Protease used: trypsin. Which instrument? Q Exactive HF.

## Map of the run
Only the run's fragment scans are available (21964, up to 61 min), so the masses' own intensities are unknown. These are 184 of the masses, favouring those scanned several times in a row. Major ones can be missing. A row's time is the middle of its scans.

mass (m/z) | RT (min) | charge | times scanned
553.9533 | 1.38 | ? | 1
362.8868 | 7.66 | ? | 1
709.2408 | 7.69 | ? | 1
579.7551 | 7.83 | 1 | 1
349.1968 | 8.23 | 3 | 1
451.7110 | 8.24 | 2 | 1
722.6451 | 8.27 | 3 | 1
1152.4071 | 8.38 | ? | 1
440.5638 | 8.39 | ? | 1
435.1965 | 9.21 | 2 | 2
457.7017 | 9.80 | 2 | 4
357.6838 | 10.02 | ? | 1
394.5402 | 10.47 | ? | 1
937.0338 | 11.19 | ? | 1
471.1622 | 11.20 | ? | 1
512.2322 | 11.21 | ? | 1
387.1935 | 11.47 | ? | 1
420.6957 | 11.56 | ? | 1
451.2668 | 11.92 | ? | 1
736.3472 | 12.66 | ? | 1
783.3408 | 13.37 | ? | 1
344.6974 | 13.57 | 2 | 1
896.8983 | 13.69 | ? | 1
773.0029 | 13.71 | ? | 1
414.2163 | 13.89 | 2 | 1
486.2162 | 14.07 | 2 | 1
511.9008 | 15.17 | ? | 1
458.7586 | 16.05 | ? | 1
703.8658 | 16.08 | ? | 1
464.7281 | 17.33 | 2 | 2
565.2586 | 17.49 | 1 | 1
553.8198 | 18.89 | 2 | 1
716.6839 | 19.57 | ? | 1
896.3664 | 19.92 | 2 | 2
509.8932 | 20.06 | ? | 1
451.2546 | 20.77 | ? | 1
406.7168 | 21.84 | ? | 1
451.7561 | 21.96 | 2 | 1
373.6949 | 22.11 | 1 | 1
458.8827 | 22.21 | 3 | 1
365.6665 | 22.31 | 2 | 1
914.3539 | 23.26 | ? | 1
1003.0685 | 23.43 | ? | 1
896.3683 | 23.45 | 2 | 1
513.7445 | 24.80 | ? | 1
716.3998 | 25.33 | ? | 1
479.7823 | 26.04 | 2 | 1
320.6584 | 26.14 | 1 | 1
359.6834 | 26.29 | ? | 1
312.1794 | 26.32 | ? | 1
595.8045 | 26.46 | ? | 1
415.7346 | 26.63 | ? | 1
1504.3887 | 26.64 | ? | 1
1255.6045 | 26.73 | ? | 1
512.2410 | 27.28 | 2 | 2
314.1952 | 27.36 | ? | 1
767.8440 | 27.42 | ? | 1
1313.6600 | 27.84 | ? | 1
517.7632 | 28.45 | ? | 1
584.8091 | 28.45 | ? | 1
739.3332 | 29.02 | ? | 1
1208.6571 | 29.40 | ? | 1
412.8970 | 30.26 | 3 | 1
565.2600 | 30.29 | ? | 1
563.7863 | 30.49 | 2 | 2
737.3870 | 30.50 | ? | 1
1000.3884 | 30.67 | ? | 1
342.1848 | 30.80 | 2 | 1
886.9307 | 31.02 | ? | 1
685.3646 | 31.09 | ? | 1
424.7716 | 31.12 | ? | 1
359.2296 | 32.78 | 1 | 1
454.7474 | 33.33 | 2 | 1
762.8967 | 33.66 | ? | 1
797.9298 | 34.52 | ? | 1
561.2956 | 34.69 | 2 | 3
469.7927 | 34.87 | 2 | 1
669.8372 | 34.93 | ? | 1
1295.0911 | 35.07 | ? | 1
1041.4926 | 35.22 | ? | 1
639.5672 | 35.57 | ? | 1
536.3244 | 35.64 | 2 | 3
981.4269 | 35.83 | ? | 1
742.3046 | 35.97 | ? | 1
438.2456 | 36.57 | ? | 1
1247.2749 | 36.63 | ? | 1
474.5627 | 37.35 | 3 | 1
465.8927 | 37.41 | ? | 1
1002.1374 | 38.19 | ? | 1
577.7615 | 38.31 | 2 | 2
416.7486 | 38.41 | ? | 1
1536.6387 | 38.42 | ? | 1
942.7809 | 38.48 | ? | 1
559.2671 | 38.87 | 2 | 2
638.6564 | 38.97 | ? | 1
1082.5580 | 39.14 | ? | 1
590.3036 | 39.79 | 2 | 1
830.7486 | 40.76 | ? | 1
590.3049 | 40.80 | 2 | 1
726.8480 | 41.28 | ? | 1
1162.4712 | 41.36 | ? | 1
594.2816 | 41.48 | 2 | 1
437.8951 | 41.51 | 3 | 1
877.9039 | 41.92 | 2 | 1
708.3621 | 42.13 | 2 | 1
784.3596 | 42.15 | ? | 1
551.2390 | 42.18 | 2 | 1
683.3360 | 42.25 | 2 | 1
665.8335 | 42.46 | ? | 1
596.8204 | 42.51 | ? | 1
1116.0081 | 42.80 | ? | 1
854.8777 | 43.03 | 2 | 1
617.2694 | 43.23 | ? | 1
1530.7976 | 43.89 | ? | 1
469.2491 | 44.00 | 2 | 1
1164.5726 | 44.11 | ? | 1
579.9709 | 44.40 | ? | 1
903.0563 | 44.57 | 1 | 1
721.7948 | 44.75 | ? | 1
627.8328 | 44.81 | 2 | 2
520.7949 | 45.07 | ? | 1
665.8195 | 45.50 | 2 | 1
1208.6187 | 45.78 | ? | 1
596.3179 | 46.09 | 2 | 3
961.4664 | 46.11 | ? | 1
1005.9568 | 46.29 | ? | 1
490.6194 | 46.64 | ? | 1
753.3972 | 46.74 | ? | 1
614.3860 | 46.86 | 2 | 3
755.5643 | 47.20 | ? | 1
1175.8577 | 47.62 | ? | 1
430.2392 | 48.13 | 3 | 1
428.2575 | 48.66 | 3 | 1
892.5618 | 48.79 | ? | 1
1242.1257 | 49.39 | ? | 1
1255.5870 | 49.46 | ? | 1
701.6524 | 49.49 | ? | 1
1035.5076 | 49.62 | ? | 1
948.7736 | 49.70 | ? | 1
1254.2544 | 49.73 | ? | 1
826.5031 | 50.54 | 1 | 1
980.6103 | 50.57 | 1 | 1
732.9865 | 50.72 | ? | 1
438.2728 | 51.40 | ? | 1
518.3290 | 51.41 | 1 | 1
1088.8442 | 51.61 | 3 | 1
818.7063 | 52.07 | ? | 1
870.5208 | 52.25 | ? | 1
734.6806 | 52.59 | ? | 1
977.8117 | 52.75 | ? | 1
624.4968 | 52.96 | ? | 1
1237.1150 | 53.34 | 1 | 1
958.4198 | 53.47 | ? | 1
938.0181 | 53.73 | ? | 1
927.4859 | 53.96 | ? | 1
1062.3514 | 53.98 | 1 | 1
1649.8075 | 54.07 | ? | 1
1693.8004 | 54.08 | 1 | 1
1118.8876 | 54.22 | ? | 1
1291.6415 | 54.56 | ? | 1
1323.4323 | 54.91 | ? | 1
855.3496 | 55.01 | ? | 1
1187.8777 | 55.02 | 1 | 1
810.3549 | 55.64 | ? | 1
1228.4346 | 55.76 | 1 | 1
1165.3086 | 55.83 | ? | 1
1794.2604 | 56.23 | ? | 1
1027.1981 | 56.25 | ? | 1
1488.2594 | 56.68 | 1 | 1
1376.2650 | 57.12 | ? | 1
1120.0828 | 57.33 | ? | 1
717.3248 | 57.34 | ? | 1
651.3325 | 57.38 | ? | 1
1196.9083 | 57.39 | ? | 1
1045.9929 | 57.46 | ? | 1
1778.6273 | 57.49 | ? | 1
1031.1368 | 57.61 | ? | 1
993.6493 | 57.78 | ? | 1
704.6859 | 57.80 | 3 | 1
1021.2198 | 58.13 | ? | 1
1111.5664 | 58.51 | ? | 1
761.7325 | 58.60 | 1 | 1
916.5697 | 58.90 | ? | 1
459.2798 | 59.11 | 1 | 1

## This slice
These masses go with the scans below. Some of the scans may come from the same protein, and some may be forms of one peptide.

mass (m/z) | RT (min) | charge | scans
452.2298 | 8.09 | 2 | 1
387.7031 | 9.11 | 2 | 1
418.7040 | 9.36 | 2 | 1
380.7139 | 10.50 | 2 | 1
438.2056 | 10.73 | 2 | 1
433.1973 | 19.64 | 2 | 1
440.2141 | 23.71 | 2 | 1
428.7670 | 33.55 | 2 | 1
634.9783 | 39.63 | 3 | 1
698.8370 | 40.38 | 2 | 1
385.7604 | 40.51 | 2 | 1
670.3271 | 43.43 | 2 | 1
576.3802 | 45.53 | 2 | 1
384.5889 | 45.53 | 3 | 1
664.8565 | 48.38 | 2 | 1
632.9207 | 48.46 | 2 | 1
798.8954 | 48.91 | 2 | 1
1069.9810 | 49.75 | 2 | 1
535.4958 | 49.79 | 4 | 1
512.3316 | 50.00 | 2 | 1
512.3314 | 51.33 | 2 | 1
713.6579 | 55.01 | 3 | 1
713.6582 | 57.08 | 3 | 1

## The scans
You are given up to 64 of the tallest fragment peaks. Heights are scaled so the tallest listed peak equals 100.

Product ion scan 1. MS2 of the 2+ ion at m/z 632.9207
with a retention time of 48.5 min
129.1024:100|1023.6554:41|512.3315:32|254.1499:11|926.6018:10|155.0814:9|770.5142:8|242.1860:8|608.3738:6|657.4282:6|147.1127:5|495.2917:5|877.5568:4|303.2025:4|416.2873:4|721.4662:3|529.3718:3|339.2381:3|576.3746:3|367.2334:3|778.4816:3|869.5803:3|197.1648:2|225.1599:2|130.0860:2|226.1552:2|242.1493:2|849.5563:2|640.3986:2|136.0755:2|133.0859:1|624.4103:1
Top hit: LKPGVIQILGVK
Probability correct: 99%
Runners-up: nothing close
Fragment assignments: {"147.1127": "y1", "303.2025": "y3", "416.2873": "y4", "529.3718": "y5", "657.4282": "y6", "770.5142": "y7", "869.5803": "y8", "926.6018": "y9", "1023.6554": "y10", "512.3315": "y10++", "576.3746": "y11++", "242.1860": "b2", "339.2381": "b3", "849.5563": "b8", "129.1024": "y1-H2O", "130.0860": "y1-NH3", "640.3986": "y6-NH3", "225.1599": "b2-NH3", "624.4103": "precursor-NH3++", "155.0814": "internal PG", "226.1552": "internal KP", "242.1493": "internal IQ", "254.1499": "internal PGV", "367.2334": "internal PGVI", "495.2917": "internal PGVIQ", "608.3738": "internal PGVIQI"}

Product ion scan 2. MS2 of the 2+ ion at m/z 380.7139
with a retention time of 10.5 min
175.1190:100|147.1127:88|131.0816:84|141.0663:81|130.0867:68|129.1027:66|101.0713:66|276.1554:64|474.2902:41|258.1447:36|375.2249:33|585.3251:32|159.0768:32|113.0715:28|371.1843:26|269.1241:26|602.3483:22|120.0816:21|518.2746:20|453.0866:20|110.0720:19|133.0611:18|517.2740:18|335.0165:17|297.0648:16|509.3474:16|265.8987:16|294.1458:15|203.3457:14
Top hit: GTQVVEK
Probability correct: 99%
Runners-up: nothing close
Fragment assignments: {"147.1127": "y1", "276.1554": "y2", "375.2249": "y3", "474.2902": "y4", "602.3483": "y5", "159.0768": "b2", "129.1027": "y1-H2O", "130.0867": "y1-NH3", "258.1447": "y2-H2O", "585.3251": "y5-NH3", "141.0663": "b2-H2O", "269.1241": "b3-H2O", "131.0816": "a2", "101.0713": "immonium Q"}

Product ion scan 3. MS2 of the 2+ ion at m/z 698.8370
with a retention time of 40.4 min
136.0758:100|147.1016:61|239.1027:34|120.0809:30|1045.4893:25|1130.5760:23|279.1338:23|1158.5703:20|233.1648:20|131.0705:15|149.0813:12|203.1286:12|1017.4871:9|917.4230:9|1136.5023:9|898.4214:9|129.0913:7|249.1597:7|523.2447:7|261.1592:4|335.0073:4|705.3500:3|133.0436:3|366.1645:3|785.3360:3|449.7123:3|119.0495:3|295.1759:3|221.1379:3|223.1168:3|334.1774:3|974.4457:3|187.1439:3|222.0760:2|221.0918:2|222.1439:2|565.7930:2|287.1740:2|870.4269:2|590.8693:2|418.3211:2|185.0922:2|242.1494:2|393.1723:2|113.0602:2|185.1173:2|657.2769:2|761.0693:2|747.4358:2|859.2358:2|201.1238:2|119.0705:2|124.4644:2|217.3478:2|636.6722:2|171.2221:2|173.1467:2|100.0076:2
Top hit: FLC(cam)QRPDGALYG
Probability correct: 99%
Runners-up: nothing close
Fragment assignments: {"239.1027": "y2", "1136.5023": "y10", "261.1592": "b2", "705.3500": "b5", "917.4230": "b7", "974.4457": "b8", "1045.4893": "b9", "523.2447": "b9++", "1158.5703": "b10", "221.0918": "y2-H2O", "334.1774": "y3-H2O", "233.1648": "a2", "1017.4871": "a9", "1130.5760": "a10", "242.1494": "internal GAL", "120.0809": "immonium F", "133.0436": "immonium C(cam)", "136.0758": "immonium Y"}

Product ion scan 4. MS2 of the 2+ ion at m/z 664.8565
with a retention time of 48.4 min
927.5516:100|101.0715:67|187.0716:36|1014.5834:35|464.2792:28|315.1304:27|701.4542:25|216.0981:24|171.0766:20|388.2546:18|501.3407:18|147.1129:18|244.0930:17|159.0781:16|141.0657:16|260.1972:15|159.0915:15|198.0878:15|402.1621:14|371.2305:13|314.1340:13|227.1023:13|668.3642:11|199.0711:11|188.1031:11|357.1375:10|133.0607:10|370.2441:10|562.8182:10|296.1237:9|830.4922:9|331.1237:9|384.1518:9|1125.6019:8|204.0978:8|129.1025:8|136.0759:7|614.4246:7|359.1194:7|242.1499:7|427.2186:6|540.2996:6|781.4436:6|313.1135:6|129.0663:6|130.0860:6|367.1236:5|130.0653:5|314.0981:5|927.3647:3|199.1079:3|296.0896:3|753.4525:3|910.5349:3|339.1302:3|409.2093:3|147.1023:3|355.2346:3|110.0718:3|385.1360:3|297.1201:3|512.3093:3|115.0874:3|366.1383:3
Top hit: ADQSPESLLQLK
Probability correct: 99%
Runners-up: nothing close
Fragment assignments: {"147.1129": "y1", "260.1972": "y2", "388.2546": "y3", "501.3407": "y4", "614.4246": "y5", "701.4542": "y6", "830.4922": "y7", "927.5516": "y8", "464.2792": "y8++", "1014.5834": "y9", "187.0716": "b2", "315.1304": "b3", "402.1621": "b4", "129.1025": "y1-H2O", "130.0860": "y1-NH3", "370.2441": "y3-H2O", "371.2305": "y3-NH3", "562.8182": "y10-H2O++", "297.1201": "b3-H2O", "384.1518": "b4-H2O", "385.1360": "b4-NH3", "159.0781": "a2", "188.1031": "internal QS-CO", "198.0878": "internal QS-H2O", "199.1079": "internal PE-CO", "216.0981": "internal QS", "227.1023": "internal PE", "242.1499": "internal LQ", "244.0930": "internal DQ", "296.1237": "internal SPE-H2O", "313.1135": "internal DQS-H2O", "314.1340": "internal SPE", "331.1237": "internal DQS", "355.2346": "internal LLQ", "427.2186": "internal PESL", "540.2996": "internal PESLL", "668.3642": "internal PESLLQ", "101.0715": "immonium Q"}

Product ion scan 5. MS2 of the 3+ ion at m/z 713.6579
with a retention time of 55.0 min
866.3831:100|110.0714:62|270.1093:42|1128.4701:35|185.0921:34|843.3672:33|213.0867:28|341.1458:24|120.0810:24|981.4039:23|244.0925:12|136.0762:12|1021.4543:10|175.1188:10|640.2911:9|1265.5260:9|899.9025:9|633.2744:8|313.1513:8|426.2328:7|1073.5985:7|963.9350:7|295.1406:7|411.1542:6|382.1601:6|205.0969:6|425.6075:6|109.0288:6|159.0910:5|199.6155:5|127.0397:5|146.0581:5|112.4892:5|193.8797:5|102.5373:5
Top hit: PDGALYGSLHFDPEAC(cam)SFR
Probability correct: 99%
Runners-up: nothing close
Fragment assignments: {"175.1188": "y1", "640.2911": "y5", "866.3831": "y7", "981.4039": "y8", "1128.4701": "y9", "1265.5260": "y10", "633.2744": "y10++", "843.3672": "y14++", "899.9025": "y15++", "963.9350": "y17++", "1021.4543": "y18++", "213.0867": "b2", "270.1093": "b3", "341.1458": "b4", "185.0921": "a2", "313.1513": "a4", "244.0925": "internal DGA", "110.0714": "immonium H", "120.0810": "immonium F", "136.0762": "immonium Y"}

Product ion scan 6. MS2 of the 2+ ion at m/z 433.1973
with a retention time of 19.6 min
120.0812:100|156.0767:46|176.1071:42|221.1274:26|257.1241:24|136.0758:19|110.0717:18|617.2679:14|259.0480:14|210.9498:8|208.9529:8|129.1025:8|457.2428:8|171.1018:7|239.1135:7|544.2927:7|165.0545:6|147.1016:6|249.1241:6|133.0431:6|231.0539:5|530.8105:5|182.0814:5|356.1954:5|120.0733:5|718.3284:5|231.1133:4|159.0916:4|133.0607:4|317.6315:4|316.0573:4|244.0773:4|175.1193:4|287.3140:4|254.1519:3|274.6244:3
Top hit: FTC(cam)TVTH
Probability correct: 99%
Runners-up: nothing close
Fragment assignments: {"156.0767": "y1", "257.1241": "y2", "356.1954": "y3", "457.2428": "y4", "617.2679": "y5", "718.3284": "y6", "249.1241": "b2", "239.1135": "y2-H2O", "231.1133": "b2-H2O", "221.1274": "a2", "110.0717": "immonium H", "120.0812": "immonium F", "133.0431": "immonium C(cam)"}

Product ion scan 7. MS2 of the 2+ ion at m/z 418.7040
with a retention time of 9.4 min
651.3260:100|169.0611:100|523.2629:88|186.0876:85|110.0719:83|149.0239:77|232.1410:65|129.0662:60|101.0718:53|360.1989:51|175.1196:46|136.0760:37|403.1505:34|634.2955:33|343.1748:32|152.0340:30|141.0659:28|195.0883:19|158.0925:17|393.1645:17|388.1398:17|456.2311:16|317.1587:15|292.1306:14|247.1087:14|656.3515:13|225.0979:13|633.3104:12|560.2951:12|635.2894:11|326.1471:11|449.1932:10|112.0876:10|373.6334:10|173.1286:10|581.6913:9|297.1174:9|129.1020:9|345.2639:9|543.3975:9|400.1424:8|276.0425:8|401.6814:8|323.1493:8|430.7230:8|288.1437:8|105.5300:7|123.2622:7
Top hit: GQQYQGR
Probability correct: 99%
Runners-up: nothing close
Fragment assignments: {"175.1196": "y1", "232.1410": "y2", "360.1989": "y3", "523.2629": "y4", "651.3260": "y5", "186.0876": "b2", "343.1748": "y3-NH3", "634.2955": "y5-NH3", "169.0611": "b2-NH3", "297.1174": "b3-NH3", "158.0925": "a2", "292.1306": "internal QY", "101.0718": "immonium Q", "112.0876": "immonium R-NH3", "136.0760": "immonium Y"}

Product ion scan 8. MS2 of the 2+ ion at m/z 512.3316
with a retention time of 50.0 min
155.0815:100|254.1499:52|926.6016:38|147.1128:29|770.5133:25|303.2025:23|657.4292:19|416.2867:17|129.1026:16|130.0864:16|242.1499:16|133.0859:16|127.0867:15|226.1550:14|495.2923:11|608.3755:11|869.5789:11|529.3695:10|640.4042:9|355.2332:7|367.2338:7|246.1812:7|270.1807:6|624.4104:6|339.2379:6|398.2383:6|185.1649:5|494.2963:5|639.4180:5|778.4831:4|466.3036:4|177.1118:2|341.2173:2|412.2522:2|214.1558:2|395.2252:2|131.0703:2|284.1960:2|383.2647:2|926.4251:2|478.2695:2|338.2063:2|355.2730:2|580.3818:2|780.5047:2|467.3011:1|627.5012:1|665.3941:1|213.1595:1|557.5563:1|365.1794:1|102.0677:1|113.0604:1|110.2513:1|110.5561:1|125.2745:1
Against scan 1, the neutral mass is about 241.18 Da lighter. Recurring here: that scan's y1, y3, y4, y5, y6, y7, y8 and y9. Shifted by that mass: scan 1's b8 to 608.3755 (b6 here).
Top hit: PGVIQILGVK
Probability correct: 99%
Runners-up: nothing close
Fragment assignments: {"147.1128": "y1", "246.1812": "y2", "303.2025": "y3", "416.2867": "y4", "529.3695": "y5", "657.4292": "y6", "770.5133": "y7", "869.5789": "y8", "926.6016": "y9", "155.0815": "b2", "254.1499": "b3", "367.2338": "b4", "495.2923": "b5", "608.3755": "b6", "778.4831": "b8", "129.1026": "y1-H2O", "130.0864": "y1-NH3", "640.4042": "y6-NH3", "478.2695": "b5-NH3", "127.0867": "a2", "226.1550": "a3", "339.2379": "a4", "467.3011": "a5", "580.3818": "a6", "185.1649": "internal VI-CO", "213.1595": "internal VI", "214.1558": "internal IQ-CO", "242.1499": "internal IQ", "270.1807": "internal GVI", "284.1960": "internal ILG", "341.2173": "internal VIQ", "355.2332": "internal IQI", "383.2647": "internal ILGV", "398.2383": "internal GVIQ", "412.2522": "internal QILG"}

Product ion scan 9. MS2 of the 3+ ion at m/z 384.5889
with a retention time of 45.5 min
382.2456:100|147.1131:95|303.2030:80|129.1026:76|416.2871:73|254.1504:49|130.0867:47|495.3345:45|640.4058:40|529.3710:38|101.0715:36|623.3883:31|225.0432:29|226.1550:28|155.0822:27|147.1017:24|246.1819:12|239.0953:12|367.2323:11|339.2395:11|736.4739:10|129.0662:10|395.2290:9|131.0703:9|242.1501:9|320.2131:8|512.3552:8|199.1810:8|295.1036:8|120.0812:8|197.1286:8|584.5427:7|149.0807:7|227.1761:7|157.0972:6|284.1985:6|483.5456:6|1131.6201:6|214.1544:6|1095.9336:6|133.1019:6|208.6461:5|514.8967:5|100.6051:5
Against scan 1, the neutral mass is about 113.08 Da lighter. The peaks in common include scan 1's y1, y3, y4 and y5. Moved by the same mass: scan 1's b3 to 226.1550 (b2 here), b8 to 736.4739 (b7 here).
Top hit: KPGVIQILGVK
Probability correct: 99%
Runners-up: nothing close
Fragment assignments: {"147.1131": "y1", "246.1819": "y2", "303.2030": "y3", "416.2871": "y4", "208.6461": "y4++", "529.3710": "y5", "226.1550": "b2", "382.2456": "b4", "495.3345": "b5", "623.3883": "b6", "736.4739": "b7", "129.1026": "y1-H2O", "130.0867": "y1-NH3", "640.4058": "y6-NH3", "155.0822": "internal PG", "157.0972": "internal GV", "199.1810": "internal IL-CO", "214.1544": "internal IQ-CO", "227.1761": "internal IL", "242.1501": "internal IQ", "254.1504": "internal PGV", "284.1985": "internal ILG", "367.2323": "internal PGVI", "101.0715": "immonium Q"}

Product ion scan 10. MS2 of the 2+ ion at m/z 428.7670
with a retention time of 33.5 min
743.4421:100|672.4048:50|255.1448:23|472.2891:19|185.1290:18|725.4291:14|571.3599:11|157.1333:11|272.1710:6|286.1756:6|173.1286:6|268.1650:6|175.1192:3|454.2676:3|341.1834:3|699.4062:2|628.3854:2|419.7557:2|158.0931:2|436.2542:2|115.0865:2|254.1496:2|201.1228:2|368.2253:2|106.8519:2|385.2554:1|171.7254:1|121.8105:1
Top hit: LASILPSR
Probability correct: 35%
Runners-up: LAARLEAL (35%)
Fragment assignments (first sequence): {"175.1192": "y1", "472.2891": "y4", "672.4048": "y6", "743.4421": "y7", "185.1290": "b2", "158.0931": "y1-NH3", "725.4291": "y7-H2O", "254.1496": "b3-H2O", "157.1333": "a2", "173.1286": "internal SI-CO", "201.1228": "internal SI"}

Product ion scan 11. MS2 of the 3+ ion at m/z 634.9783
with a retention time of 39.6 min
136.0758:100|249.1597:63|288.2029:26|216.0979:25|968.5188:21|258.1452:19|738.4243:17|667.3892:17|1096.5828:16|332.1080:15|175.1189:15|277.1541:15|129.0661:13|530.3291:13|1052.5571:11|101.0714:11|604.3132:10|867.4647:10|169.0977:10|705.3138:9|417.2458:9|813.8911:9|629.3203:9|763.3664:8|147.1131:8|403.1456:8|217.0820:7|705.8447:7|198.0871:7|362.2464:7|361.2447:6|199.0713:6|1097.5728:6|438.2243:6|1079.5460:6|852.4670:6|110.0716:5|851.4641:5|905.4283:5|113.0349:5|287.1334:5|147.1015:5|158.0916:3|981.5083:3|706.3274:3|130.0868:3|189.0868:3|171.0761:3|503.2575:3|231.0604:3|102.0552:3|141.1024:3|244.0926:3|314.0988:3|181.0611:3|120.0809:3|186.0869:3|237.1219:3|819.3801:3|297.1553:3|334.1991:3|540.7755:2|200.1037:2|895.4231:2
Top hit: LYTDDAQQTEAHLEIR
Probability correct: 99%
Runners-up: nothing close
Fragment assignments: {"175.1189": "y1", "288.2029": "y2", "417.2458": "y3", "530.3291": "y4", "667.3892": "y5", "334.1991": "y5++", "738.4243": "y6", "867.4647": "y7", "968.5188": "y8", "1096.5828": "y9", "705.8447": "y12++", "763.3664": "y13++", "813.8911": "y14++", "895.4231": "y15++", "277.1541": "b2", "158.0916": "y1-NH3", "1079.5460": "y9-NH3", "604.3132": "y10-NH3++", "249.1597": "a2", "189.0868": "internal TD-CO", "199.0713": "internal TD-H2O", "200.1037": "internal AQ", "217.0820": "internal TD", "231.0604": "internal DD", "314.0988": "internal TDD-H2O", "332.1080": "internal TDD", "403.1456": "internal TDDA", "101.0714": "immonium Q", "102.0552": "immonium E", "110.0716": "immonium H", "136.0758": "immonium Y"}

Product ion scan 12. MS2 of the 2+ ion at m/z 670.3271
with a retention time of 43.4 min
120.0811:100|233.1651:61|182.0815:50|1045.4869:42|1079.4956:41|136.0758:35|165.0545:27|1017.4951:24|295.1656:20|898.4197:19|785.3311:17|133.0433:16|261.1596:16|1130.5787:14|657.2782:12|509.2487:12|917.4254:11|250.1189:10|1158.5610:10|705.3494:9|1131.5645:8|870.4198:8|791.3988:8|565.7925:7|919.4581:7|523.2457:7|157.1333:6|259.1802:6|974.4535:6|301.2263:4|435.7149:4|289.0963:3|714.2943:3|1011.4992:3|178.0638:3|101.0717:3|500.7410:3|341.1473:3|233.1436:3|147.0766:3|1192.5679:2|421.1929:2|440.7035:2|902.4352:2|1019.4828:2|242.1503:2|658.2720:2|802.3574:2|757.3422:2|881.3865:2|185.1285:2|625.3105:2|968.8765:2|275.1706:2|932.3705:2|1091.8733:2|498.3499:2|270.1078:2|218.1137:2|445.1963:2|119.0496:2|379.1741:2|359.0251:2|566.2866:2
Compared with scan 3, the neutral mass is about 57.02 Da lighter. Shared peaks include scan 3's b2, b5, b7, b8, b9, b9++ and b10. Moved by the same mass: scan 3's y2 to 182.0815 (y1 here), y10 to 1079.4956 (y9 here).
Top hit: FLC(cam)QRPDGALY
Probability correct: 99%
Runners-up: nothing close
Fragment assignments: {"182.0815": "y1", "295.1656": "y2", "791.3988": "y7", "919.4581": "y8", "1079.4956": "y9", "1192.5679": "y10", "261.1596": "b2", "421.1929": "b3", "705.3494": "b5", "917.4254": "b7", "974.4535": "b8", "1045.4869": "b9", "523.2457": "b9++", "1158.5610": "b10", "902.4352": "y8-NH3", "233.1651": "a2", "1017.4951": "a9", "1130.5787": "a10", "157.1333": "internal AL-CO", "185.1285": "internal AL", "242.1503": "internal GAL", "270.1078": "internal PDG", "289.0963": "internal C(cam)Q", "341.1473": "internal PDGA", "445.1963": "internal C(cam)QR", "101.0717": "immonium Q", "120.0811": "immonium F", "133.0433": "immonium C(cam)", "136.0758": "immonium Y"}

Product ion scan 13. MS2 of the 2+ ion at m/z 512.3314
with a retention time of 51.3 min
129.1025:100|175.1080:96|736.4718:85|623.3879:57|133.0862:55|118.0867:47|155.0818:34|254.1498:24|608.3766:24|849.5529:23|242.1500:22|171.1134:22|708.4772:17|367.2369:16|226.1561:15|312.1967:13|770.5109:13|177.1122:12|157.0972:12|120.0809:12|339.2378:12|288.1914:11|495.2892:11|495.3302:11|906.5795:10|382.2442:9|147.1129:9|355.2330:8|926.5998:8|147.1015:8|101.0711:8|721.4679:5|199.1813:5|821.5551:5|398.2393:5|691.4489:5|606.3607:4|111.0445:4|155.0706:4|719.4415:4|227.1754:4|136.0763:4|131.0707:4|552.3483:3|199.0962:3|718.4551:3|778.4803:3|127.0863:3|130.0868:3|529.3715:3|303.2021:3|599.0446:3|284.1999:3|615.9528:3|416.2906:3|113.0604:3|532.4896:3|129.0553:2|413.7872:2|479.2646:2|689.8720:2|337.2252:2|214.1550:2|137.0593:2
Same precursor as scan 8. Shared peaks include that scan's b6, b8, y1, y3, y4, y5, y7 and y9.
Top hit: PGVIQILGVK
Probability correct: 99%
Runners-up: nothing close
Fragment assignments: {"147.1129": "y1", "303.2021": "y3", "416.2906": "y4", "529.3715": "y5", "770.5109": "y7", "926.5998": "y9", "155.0818": "b2", "254.1498": "b3", "367.2369": "b4", "495.2892": "b5", "608.3766": "b6", "721.4679": "b7", "778.4803": "b8", "129.1025": "y1-H2O", "130.0868": "y1-NH3", "127.0863": "a2", "226.1561": "a3", "339.2378": "a4", "101.0711": "immonium Q"}

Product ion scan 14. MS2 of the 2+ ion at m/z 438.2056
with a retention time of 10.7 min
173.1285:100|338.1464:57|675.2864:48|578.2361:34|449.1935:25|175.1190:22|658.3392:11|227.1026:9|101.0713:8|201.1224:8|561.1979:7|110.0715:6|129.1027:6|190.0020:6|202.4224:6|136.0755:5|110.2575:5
Top hit: TVPENC(cam)R
Probability correct: 75%
Runners-up: LSPDQC(cam)R (20%)
Fragment assignments (first sequence): {"175.1190": "y1", "449.1935": "y3", "578.2361": "y4", "675.2864": "y5", "338.1464": "y5++", "201.1224": "b2", "561.1979": "y4-NH3", "173.1285": "a2", "227.1026": "internal PE"}

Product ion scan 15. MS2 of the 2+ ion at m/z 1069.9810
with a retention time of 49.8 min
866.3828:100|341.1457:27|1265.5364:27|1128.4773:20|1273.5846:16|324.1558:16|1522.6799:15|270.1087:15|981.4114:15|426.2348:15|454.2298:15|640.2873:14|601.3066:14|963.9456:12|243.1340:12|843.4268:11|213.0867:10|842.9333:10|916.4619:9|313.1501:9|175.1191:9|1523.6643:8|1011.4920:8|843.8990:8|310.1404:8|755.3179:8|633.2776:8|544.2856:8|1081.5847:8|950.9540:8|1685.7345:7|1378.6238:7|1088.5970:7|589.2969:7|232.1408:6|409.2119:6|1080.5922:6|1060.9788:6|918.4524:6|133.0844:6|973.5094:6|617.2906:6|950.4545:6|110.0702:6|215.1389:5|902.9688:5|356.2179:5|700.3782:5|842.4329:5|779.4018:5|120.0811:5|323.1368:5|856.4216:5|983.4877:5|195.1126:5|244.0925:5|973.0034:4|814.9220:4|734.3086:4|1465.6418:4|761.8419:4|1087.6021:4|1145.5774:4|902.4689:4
Same neutral mass as scan 5, in a different charge state, but 5 min earlier. Shared peaks include that scan's y1, y5, y7, y8, y9, y10, y10++ and y17++.
Top hit: PDGALYGSLHFDPEAC(cam)SFR
Probability correct: 99%
Runners-up: nothing close
Fragment assignments: {"175.1191": "y1", "640.2873": "y5", "866.3828": "y7", "981.4114": "y8", "1128.4773": "y9", "1265.5364": "y10", "633.2776": "y10++", "1378.6238": "y11", "1465.6418": "y12", "1522.6799": "y13", "761.8419": "y13++", "1685.7345": "y14", "963.9456": "y17++", "213.0867": "b2", "270.1087": "b3", "341.1457": "b4", "454.2298": "b5", "617.2906": "b6", "1011.4920": "b10", "1273.5846": "b12", "323.1368": "b4-H2O", "856.4216": "b9-H2O", "313.1501": "a4", "426.2348": "a5", "589.2969": "a6", "1060.9788": "precursor-H2O++", "244.0925": "internal DGA", "110.0702": "immonium H", "120.0811": "immonium F"}

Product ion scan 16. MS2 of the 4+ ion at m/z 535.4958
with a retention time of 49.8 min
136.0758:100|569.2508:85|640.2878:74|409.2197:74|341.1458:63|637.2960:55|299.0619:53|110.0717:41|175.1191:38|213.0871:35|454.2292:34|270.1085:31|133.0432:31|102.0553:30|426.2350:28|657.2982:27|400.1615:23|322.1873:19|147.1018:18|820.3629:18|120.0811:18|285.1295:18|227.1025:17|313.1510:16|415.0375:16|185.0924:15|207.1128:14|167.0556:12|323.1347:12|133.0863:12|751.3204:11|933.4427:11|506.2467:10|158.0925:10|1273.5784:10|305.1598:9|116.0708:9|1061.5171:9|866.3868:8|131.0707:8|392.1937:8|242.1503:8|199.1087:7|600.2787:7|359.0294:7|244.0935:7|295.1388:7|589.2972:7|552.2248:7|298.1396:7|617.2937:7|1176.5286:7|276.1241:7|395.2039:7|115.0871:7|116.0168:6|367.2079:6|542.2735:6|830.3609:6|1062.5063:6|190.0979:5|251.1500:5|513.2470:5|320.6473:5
The same neutral mass as scan 5, in a different charge state, but 5 min earlier. Shared peaks include scan 5's b2, b3, b4, y1, y5 and y7.
Top hit: PDGALYGSLHFDPEAC(cam)SFR
Probability correct: 99%
Runners-up: nothing close
Fragment assignments: {"175.1191": "y1", "322.1873": "y2", "409.2197": "y3", "569.2508": "y4", "285.1295": "y4++", "640.2878": "y5", "320.6473": "y5++", "866.3868": "y7", "600.2787": "y15+++", "213.0871": "b2", "270.1085": "b3", "341.1458": "b4", "454.2292": "b5", "617.2937": "b6", "506.2467": "b10++", "1273.5784": "b12", "637.2960": "b12++", "158.0925": "y1-NH3", "305.1598": "y2-NH3", "392.1937": "y3-NH3", "552.2248": "y4-NH3", "276.1241": "y4-H2O++", "751.3204": "y6-H2O", "323.1347": "b4-H2O", "185.0924": "a2", "313.1510": "a4", "426.2350": "a5", "589.2972": "a6", "199.1087": "internal PE-CO", "227.1025": "internal PE", "242.1503": "internal GAL", "244.0935": "internal DGA", "251.1500": "internal LH", "298.1396": "internal PEA", "395.2039": "internal GSLH", "400.1615": "internal HFD", "513.2470": "internal LHFD", "102.0553": "immonium E", "110.0717": "immonium H", "120.0811": "immonium F", "133.0432": "immonium C(cam)", "136.0758": "immonium Y"}

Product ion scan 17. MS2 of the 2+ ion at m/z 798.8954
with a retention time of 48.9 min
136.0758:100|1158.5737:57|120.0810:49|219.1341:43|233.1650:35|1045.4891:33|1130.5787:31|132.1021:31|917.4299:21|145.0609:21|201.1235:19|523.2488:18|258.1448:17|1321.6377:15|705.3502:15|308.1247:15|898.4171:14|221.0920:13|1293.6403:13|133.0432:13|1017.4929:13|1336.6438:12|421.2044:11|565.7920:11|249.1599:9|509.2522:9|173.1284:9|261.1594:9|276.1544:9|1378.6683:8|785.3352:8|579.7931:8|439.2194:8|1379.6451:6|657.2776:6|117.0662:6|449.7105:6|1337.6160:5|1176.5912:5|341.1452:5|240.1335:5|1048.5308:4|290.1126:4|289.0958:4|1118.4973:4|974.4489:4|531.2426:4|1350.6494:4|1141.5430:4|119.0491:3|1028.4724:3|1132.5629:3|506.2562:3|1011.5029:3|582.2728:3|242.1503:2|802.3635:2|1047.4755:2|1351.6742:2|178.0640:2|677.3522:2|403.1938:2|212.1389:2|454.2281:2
Relative to scan 3, the neutral mass is about 200.12 Da heavier. Shared peaks include scan 3's b2, b5, b7, b8, b9, b9++ and b10. Moved by the same mass: that scan's y2 to 439.2194 (y4 here), y10 to 1336.6438 (y12 here).
Top hit: FLC(cam)QRPDGALYGSL
Probability correct: 99%
Runners-up: nothing close
Fragment assignments: {"132.1021": "y1", "219.1341": "y2", "276.1544": "y3", "439.2194": "y4", "1176.5912": "y11", "1336.6438": "y12", "261.1594": "b2", "705.3502": "b5", "917.4299": "b7", "974.4489": "b8", "1045.4891": "b9", "523.2488": "b9++", "1158.5737": "b10", "579.7931": "b10++", "1321.6377": "b11", "1378.6683": "b12", "201.1235": "y2-H2O", "258.1448": "y3-H2O", "421.2044": "y4-H2O", "531.2426": "b4-H2O", "1141.5430": "b10-NH3", "233.1650": "a2", "677.3522": "a5", "1017.4929": "a9", "1130.5787": "a10", "1293.6403": "a11", "117.0662": "internal GS-CO", "145.0609": "internal GS", "221.0920": "internal YG", "242.1503": "internal GAL", "289.0958": "internal C(cam)Q", "290.1126": "internal YGS-H2O", "308.1247": "internal YGS", "341.1452": "internal PDGA", "454.2281": "internal PDGAL", "120.0810": "immonium F", "133.0432": "immonium C(cam)", "136.0758": "immonium Y"}

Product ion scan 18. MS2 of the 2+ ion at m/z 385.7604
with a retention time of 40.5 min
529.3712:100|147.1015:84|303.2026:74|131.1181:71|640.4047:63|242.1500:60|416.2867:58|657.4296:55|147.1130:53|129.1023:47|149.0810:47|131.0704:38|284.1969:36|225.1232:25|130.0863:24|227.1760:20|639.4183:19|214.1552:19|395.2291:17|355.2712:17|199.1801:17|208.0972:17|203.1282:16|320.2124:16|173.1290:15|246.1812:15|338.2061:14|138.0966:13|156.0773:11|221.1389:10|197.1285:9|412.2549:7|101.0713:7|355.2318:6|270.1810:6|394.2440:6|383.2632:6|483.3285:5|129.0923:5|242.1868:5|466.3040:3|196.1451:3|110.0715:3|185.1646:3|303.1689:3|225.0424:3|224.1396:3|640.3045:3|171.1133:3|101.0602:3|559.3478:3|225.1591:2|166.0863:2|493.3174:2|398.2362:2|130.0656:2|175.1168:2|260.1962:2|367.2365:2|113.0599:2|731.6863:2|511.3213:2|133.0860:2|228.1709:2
Against scan 13, the neutral mass is about 253.14 Da lighter. Recurring here: scan 13's y1, y3, y4 and y5. Moved by the same mass: scan 13's b5 to 242.1500 (b2 here), b6 to 355.2318 (b3 here).
Top hit: IQILGVK
Probability correct: 99%
Runners-up: nothing close
Fragment assignments: {"147.1130": "y1", "246.1812": "y2", "303.2026": "y3", "416.2867": "y4", "529.3712": "y5", "657.4296": "y6", "242.1500": "b2", "355.2318": "b3", "129.1023": "y1-H2O", "130.0863": "y1-NH3", "228.1709": "y2-H2O", "640.4047": "y6-NH3", "224.1396": "b2-H2O", "225.1232": "b2-NH3", "338.2061": "b3-NH3", "214.1552": "a2", "171.1133": "internal LG", "199.1801": "internal IL-CO", "227.1760": "internal IL", "270.1810": "internal LGV", "284.1969": "internal ILG", "383.2632": "internal ILGV", "412.2549": "internal QILG", "101.0713": "immonium Q"}

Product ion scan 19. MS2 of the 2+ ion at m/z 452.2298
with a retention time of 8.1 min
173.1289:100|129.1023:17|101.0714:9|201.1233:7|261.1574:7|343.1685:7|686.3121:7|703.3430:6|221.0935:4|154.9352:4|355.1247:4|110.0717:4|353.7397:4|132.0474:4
Top hit: TVQNEANK
Probability correct: 50%
Runners-up: nothing close
Fragment assignments: {"261.1574": "y2", "703.3430": "y6", "201.1233": "b2", "129.1023": "y1-H2O", "686.3121": "y6-NH3", "343.1685": "y6-H2O++", "173.1289": "a2", "101.0714": "immonium Q"}

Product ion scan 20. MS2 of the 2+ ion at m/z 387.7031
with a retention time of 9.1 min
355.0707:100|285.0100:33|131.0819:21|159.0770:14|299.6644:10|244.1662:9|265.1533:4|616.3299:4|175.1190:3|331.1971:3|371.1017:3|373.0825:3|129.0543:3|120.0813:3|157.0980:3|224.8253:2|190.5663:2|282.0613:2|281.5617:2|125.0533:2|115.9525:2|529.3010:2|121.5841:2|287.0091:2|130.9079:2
Top hit: SASPTSPK
Probability correct: 95%
Runners-up: nothing close
Fragment assignments: {"244.1662": "y2", "331.1971": "y3", "529.3010": "y5", "265.1533": "y5++", "616.3299": "y6", "159.0770": "b2", "299.6644": "y6-H2O++", "131.0819": "a2"}

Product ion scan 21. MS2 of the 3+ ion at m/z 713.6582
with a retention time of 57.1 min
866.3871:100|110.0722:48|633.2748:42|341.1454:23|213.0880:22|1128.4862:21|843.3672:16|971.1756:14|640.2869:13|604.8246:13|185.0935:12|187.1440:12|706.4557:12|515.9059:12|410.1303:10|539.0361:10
Same precursor as scan 5, but 2 min later. The peaks in common include that scan's b2, b4, y5, y7, y9, y10++ and y14++.
Top hit: PDGALYGSLHFDPEAC(cam)SFR
Probability correct: 90%
Runners-up: nothing close
Fragment assignments: {"640.2869": "y5", "866.3871": "y7", "1128.4862": "y9", "633.2748": "y10++", "843.3672": "y14++", "213.0880": "b2", "341.1454": "b4", "185.0935": "a2", "110.0722": "immonium H"}

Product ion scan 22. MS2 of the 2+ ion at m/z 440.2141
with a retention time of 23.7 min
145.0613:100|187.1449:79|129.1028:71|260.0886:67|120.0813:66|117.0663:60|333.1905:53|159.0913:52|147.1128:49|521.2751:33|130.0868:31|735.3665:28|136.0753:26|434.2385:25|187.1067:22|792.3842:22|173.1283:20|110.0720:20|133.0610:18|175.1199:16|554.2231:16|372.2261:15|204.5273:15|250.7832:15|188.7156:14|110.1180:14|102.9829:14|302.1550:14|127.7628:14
Top hit: SGDVSTWK
Probability correct: 99%
Runners-up: nothing close
Fragment assignments: {"147.1128": "y1", "333.1905": "y2", "434.2385": "y3", "521.2751": "y4", "735.3665": "y6", "792.3842": "y7", "145.0613": "b2", "260.0886": "b3", "129.1028": "y1-H2O", "130.0868": "y1-NH3", "302.1550": "y5-NH3++", "117.0663": "a2", "187.1067": "internal VS", "159.0913": "immonium W"}

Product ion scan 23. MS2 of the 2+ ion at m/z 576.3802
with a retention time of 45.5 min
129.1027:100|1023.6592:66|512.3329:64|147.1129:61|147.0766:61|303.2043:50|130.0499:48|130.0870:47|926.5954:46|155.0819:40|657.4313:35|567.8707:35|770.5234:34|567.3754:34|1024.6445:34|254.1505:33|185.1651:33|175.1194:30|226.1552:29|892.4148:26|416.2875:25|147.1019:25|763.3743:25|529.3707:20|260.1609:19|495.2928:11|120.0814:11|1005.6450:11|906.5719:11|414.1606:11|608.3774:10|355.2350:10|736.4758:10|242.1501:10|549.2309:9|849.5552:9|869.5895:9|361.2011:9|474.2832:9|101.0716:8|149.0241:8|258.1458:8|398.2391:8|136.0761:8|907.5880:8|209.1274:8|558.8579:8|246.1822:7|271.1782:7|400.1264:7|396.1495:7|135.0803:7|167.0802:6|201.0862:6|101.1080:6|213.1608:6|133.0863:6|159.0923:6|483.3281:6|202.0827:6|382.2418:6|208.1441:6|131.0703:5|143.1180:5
The same neutral mass as scan 9, in a different charge state and at about the same time. Recurring here: that scan's b2, b4, b7, y1, y2, y3, y4 and y5.
Top hit: KPGVIQILGVK
Probability correct: 99%
Runners-up: nothing close
Fragment assignments: {"147.1129": "y1", "246.1822": "y2", "303.2043": "y3", "416.2875": "y4", "529.3707": "y5", "657.4313": "y6", "770.5234": "y7", "869.5895": "y8", "926.5954": "y9", "1023.6592": "y10", "512.3329": "y10++", "226.1552": "b2", "382.2418": "b4", "736.4758": "b7", "849.5552": "b8", "906.5719": "b9", "1005.6450": "b10", "129.1027": "y1-H2O", "130.0870": "y1-NH3", "208.1441": "b2-H2O", "209.1274": "b2-NH3", "101.1080": "a1", "567.3754": "precursor-H2O++", "567.8707": "precursor-NH3++", "155.0819": "internal PG", "185.1651": "internal VI-CO", "213.1608": "internal VI", "242.1501": "internal IQ", "254.1505": "internal PGV", "355.2350": "internal IQI", "398.2391": "internal GVIQ", "495.2928": "internal PGVIQ", "608.3774": "internal PGVIQI", "101.0716": "immonium Q"}

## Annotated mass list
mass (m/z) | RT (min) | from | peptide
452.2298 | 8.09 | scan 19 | TVQNEANK (uncertain)
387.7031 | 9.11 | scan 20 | SASPTSPK
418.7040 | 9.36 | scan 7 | GQQYQGR
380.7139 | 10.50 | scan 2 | GTQVVEK
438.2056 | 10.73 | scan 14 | TVPENC(cam)R (uncertain)
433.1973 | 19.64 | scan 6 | FTC(cam)TVTH
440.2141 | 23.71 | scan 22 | SGDVSTWK
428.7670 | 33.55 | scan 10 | LASILPSR (only a guess)
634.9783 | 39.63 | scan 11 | LYTDDAQQTEAHLEIR
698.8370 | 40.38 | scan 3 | FLC(cam)QRPDGALYG
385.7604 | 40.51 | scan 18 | IQILGVK
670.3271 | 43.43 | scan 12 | FLC(cam)QRPDGALY
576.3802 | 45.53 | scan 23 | KPGVIQILGVK
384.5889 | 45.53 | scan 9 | KPGVIQILGVK
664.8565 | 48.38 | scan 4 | ADQSPESLLQLK
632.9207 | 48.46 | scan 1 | LKPGVIQILGVK
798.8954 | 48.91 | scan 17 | FLC(cam)QRPDGALYGSL
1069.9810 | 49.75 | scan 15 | PDGALYGSLHFDPEAC(cam)SFR
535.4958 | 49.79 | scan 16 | PDGALYGSLHFDPEAC(cam)SFR
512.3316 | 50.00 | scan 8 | PGVIQILGVK
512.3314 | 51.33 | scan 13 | PGVIQILGVK
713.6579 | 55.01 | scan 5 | PDGALYGSLHFDPEAC(cam)SFR
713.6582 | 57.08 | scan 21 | PDGALYGSLHFDPEAC(cam)SFR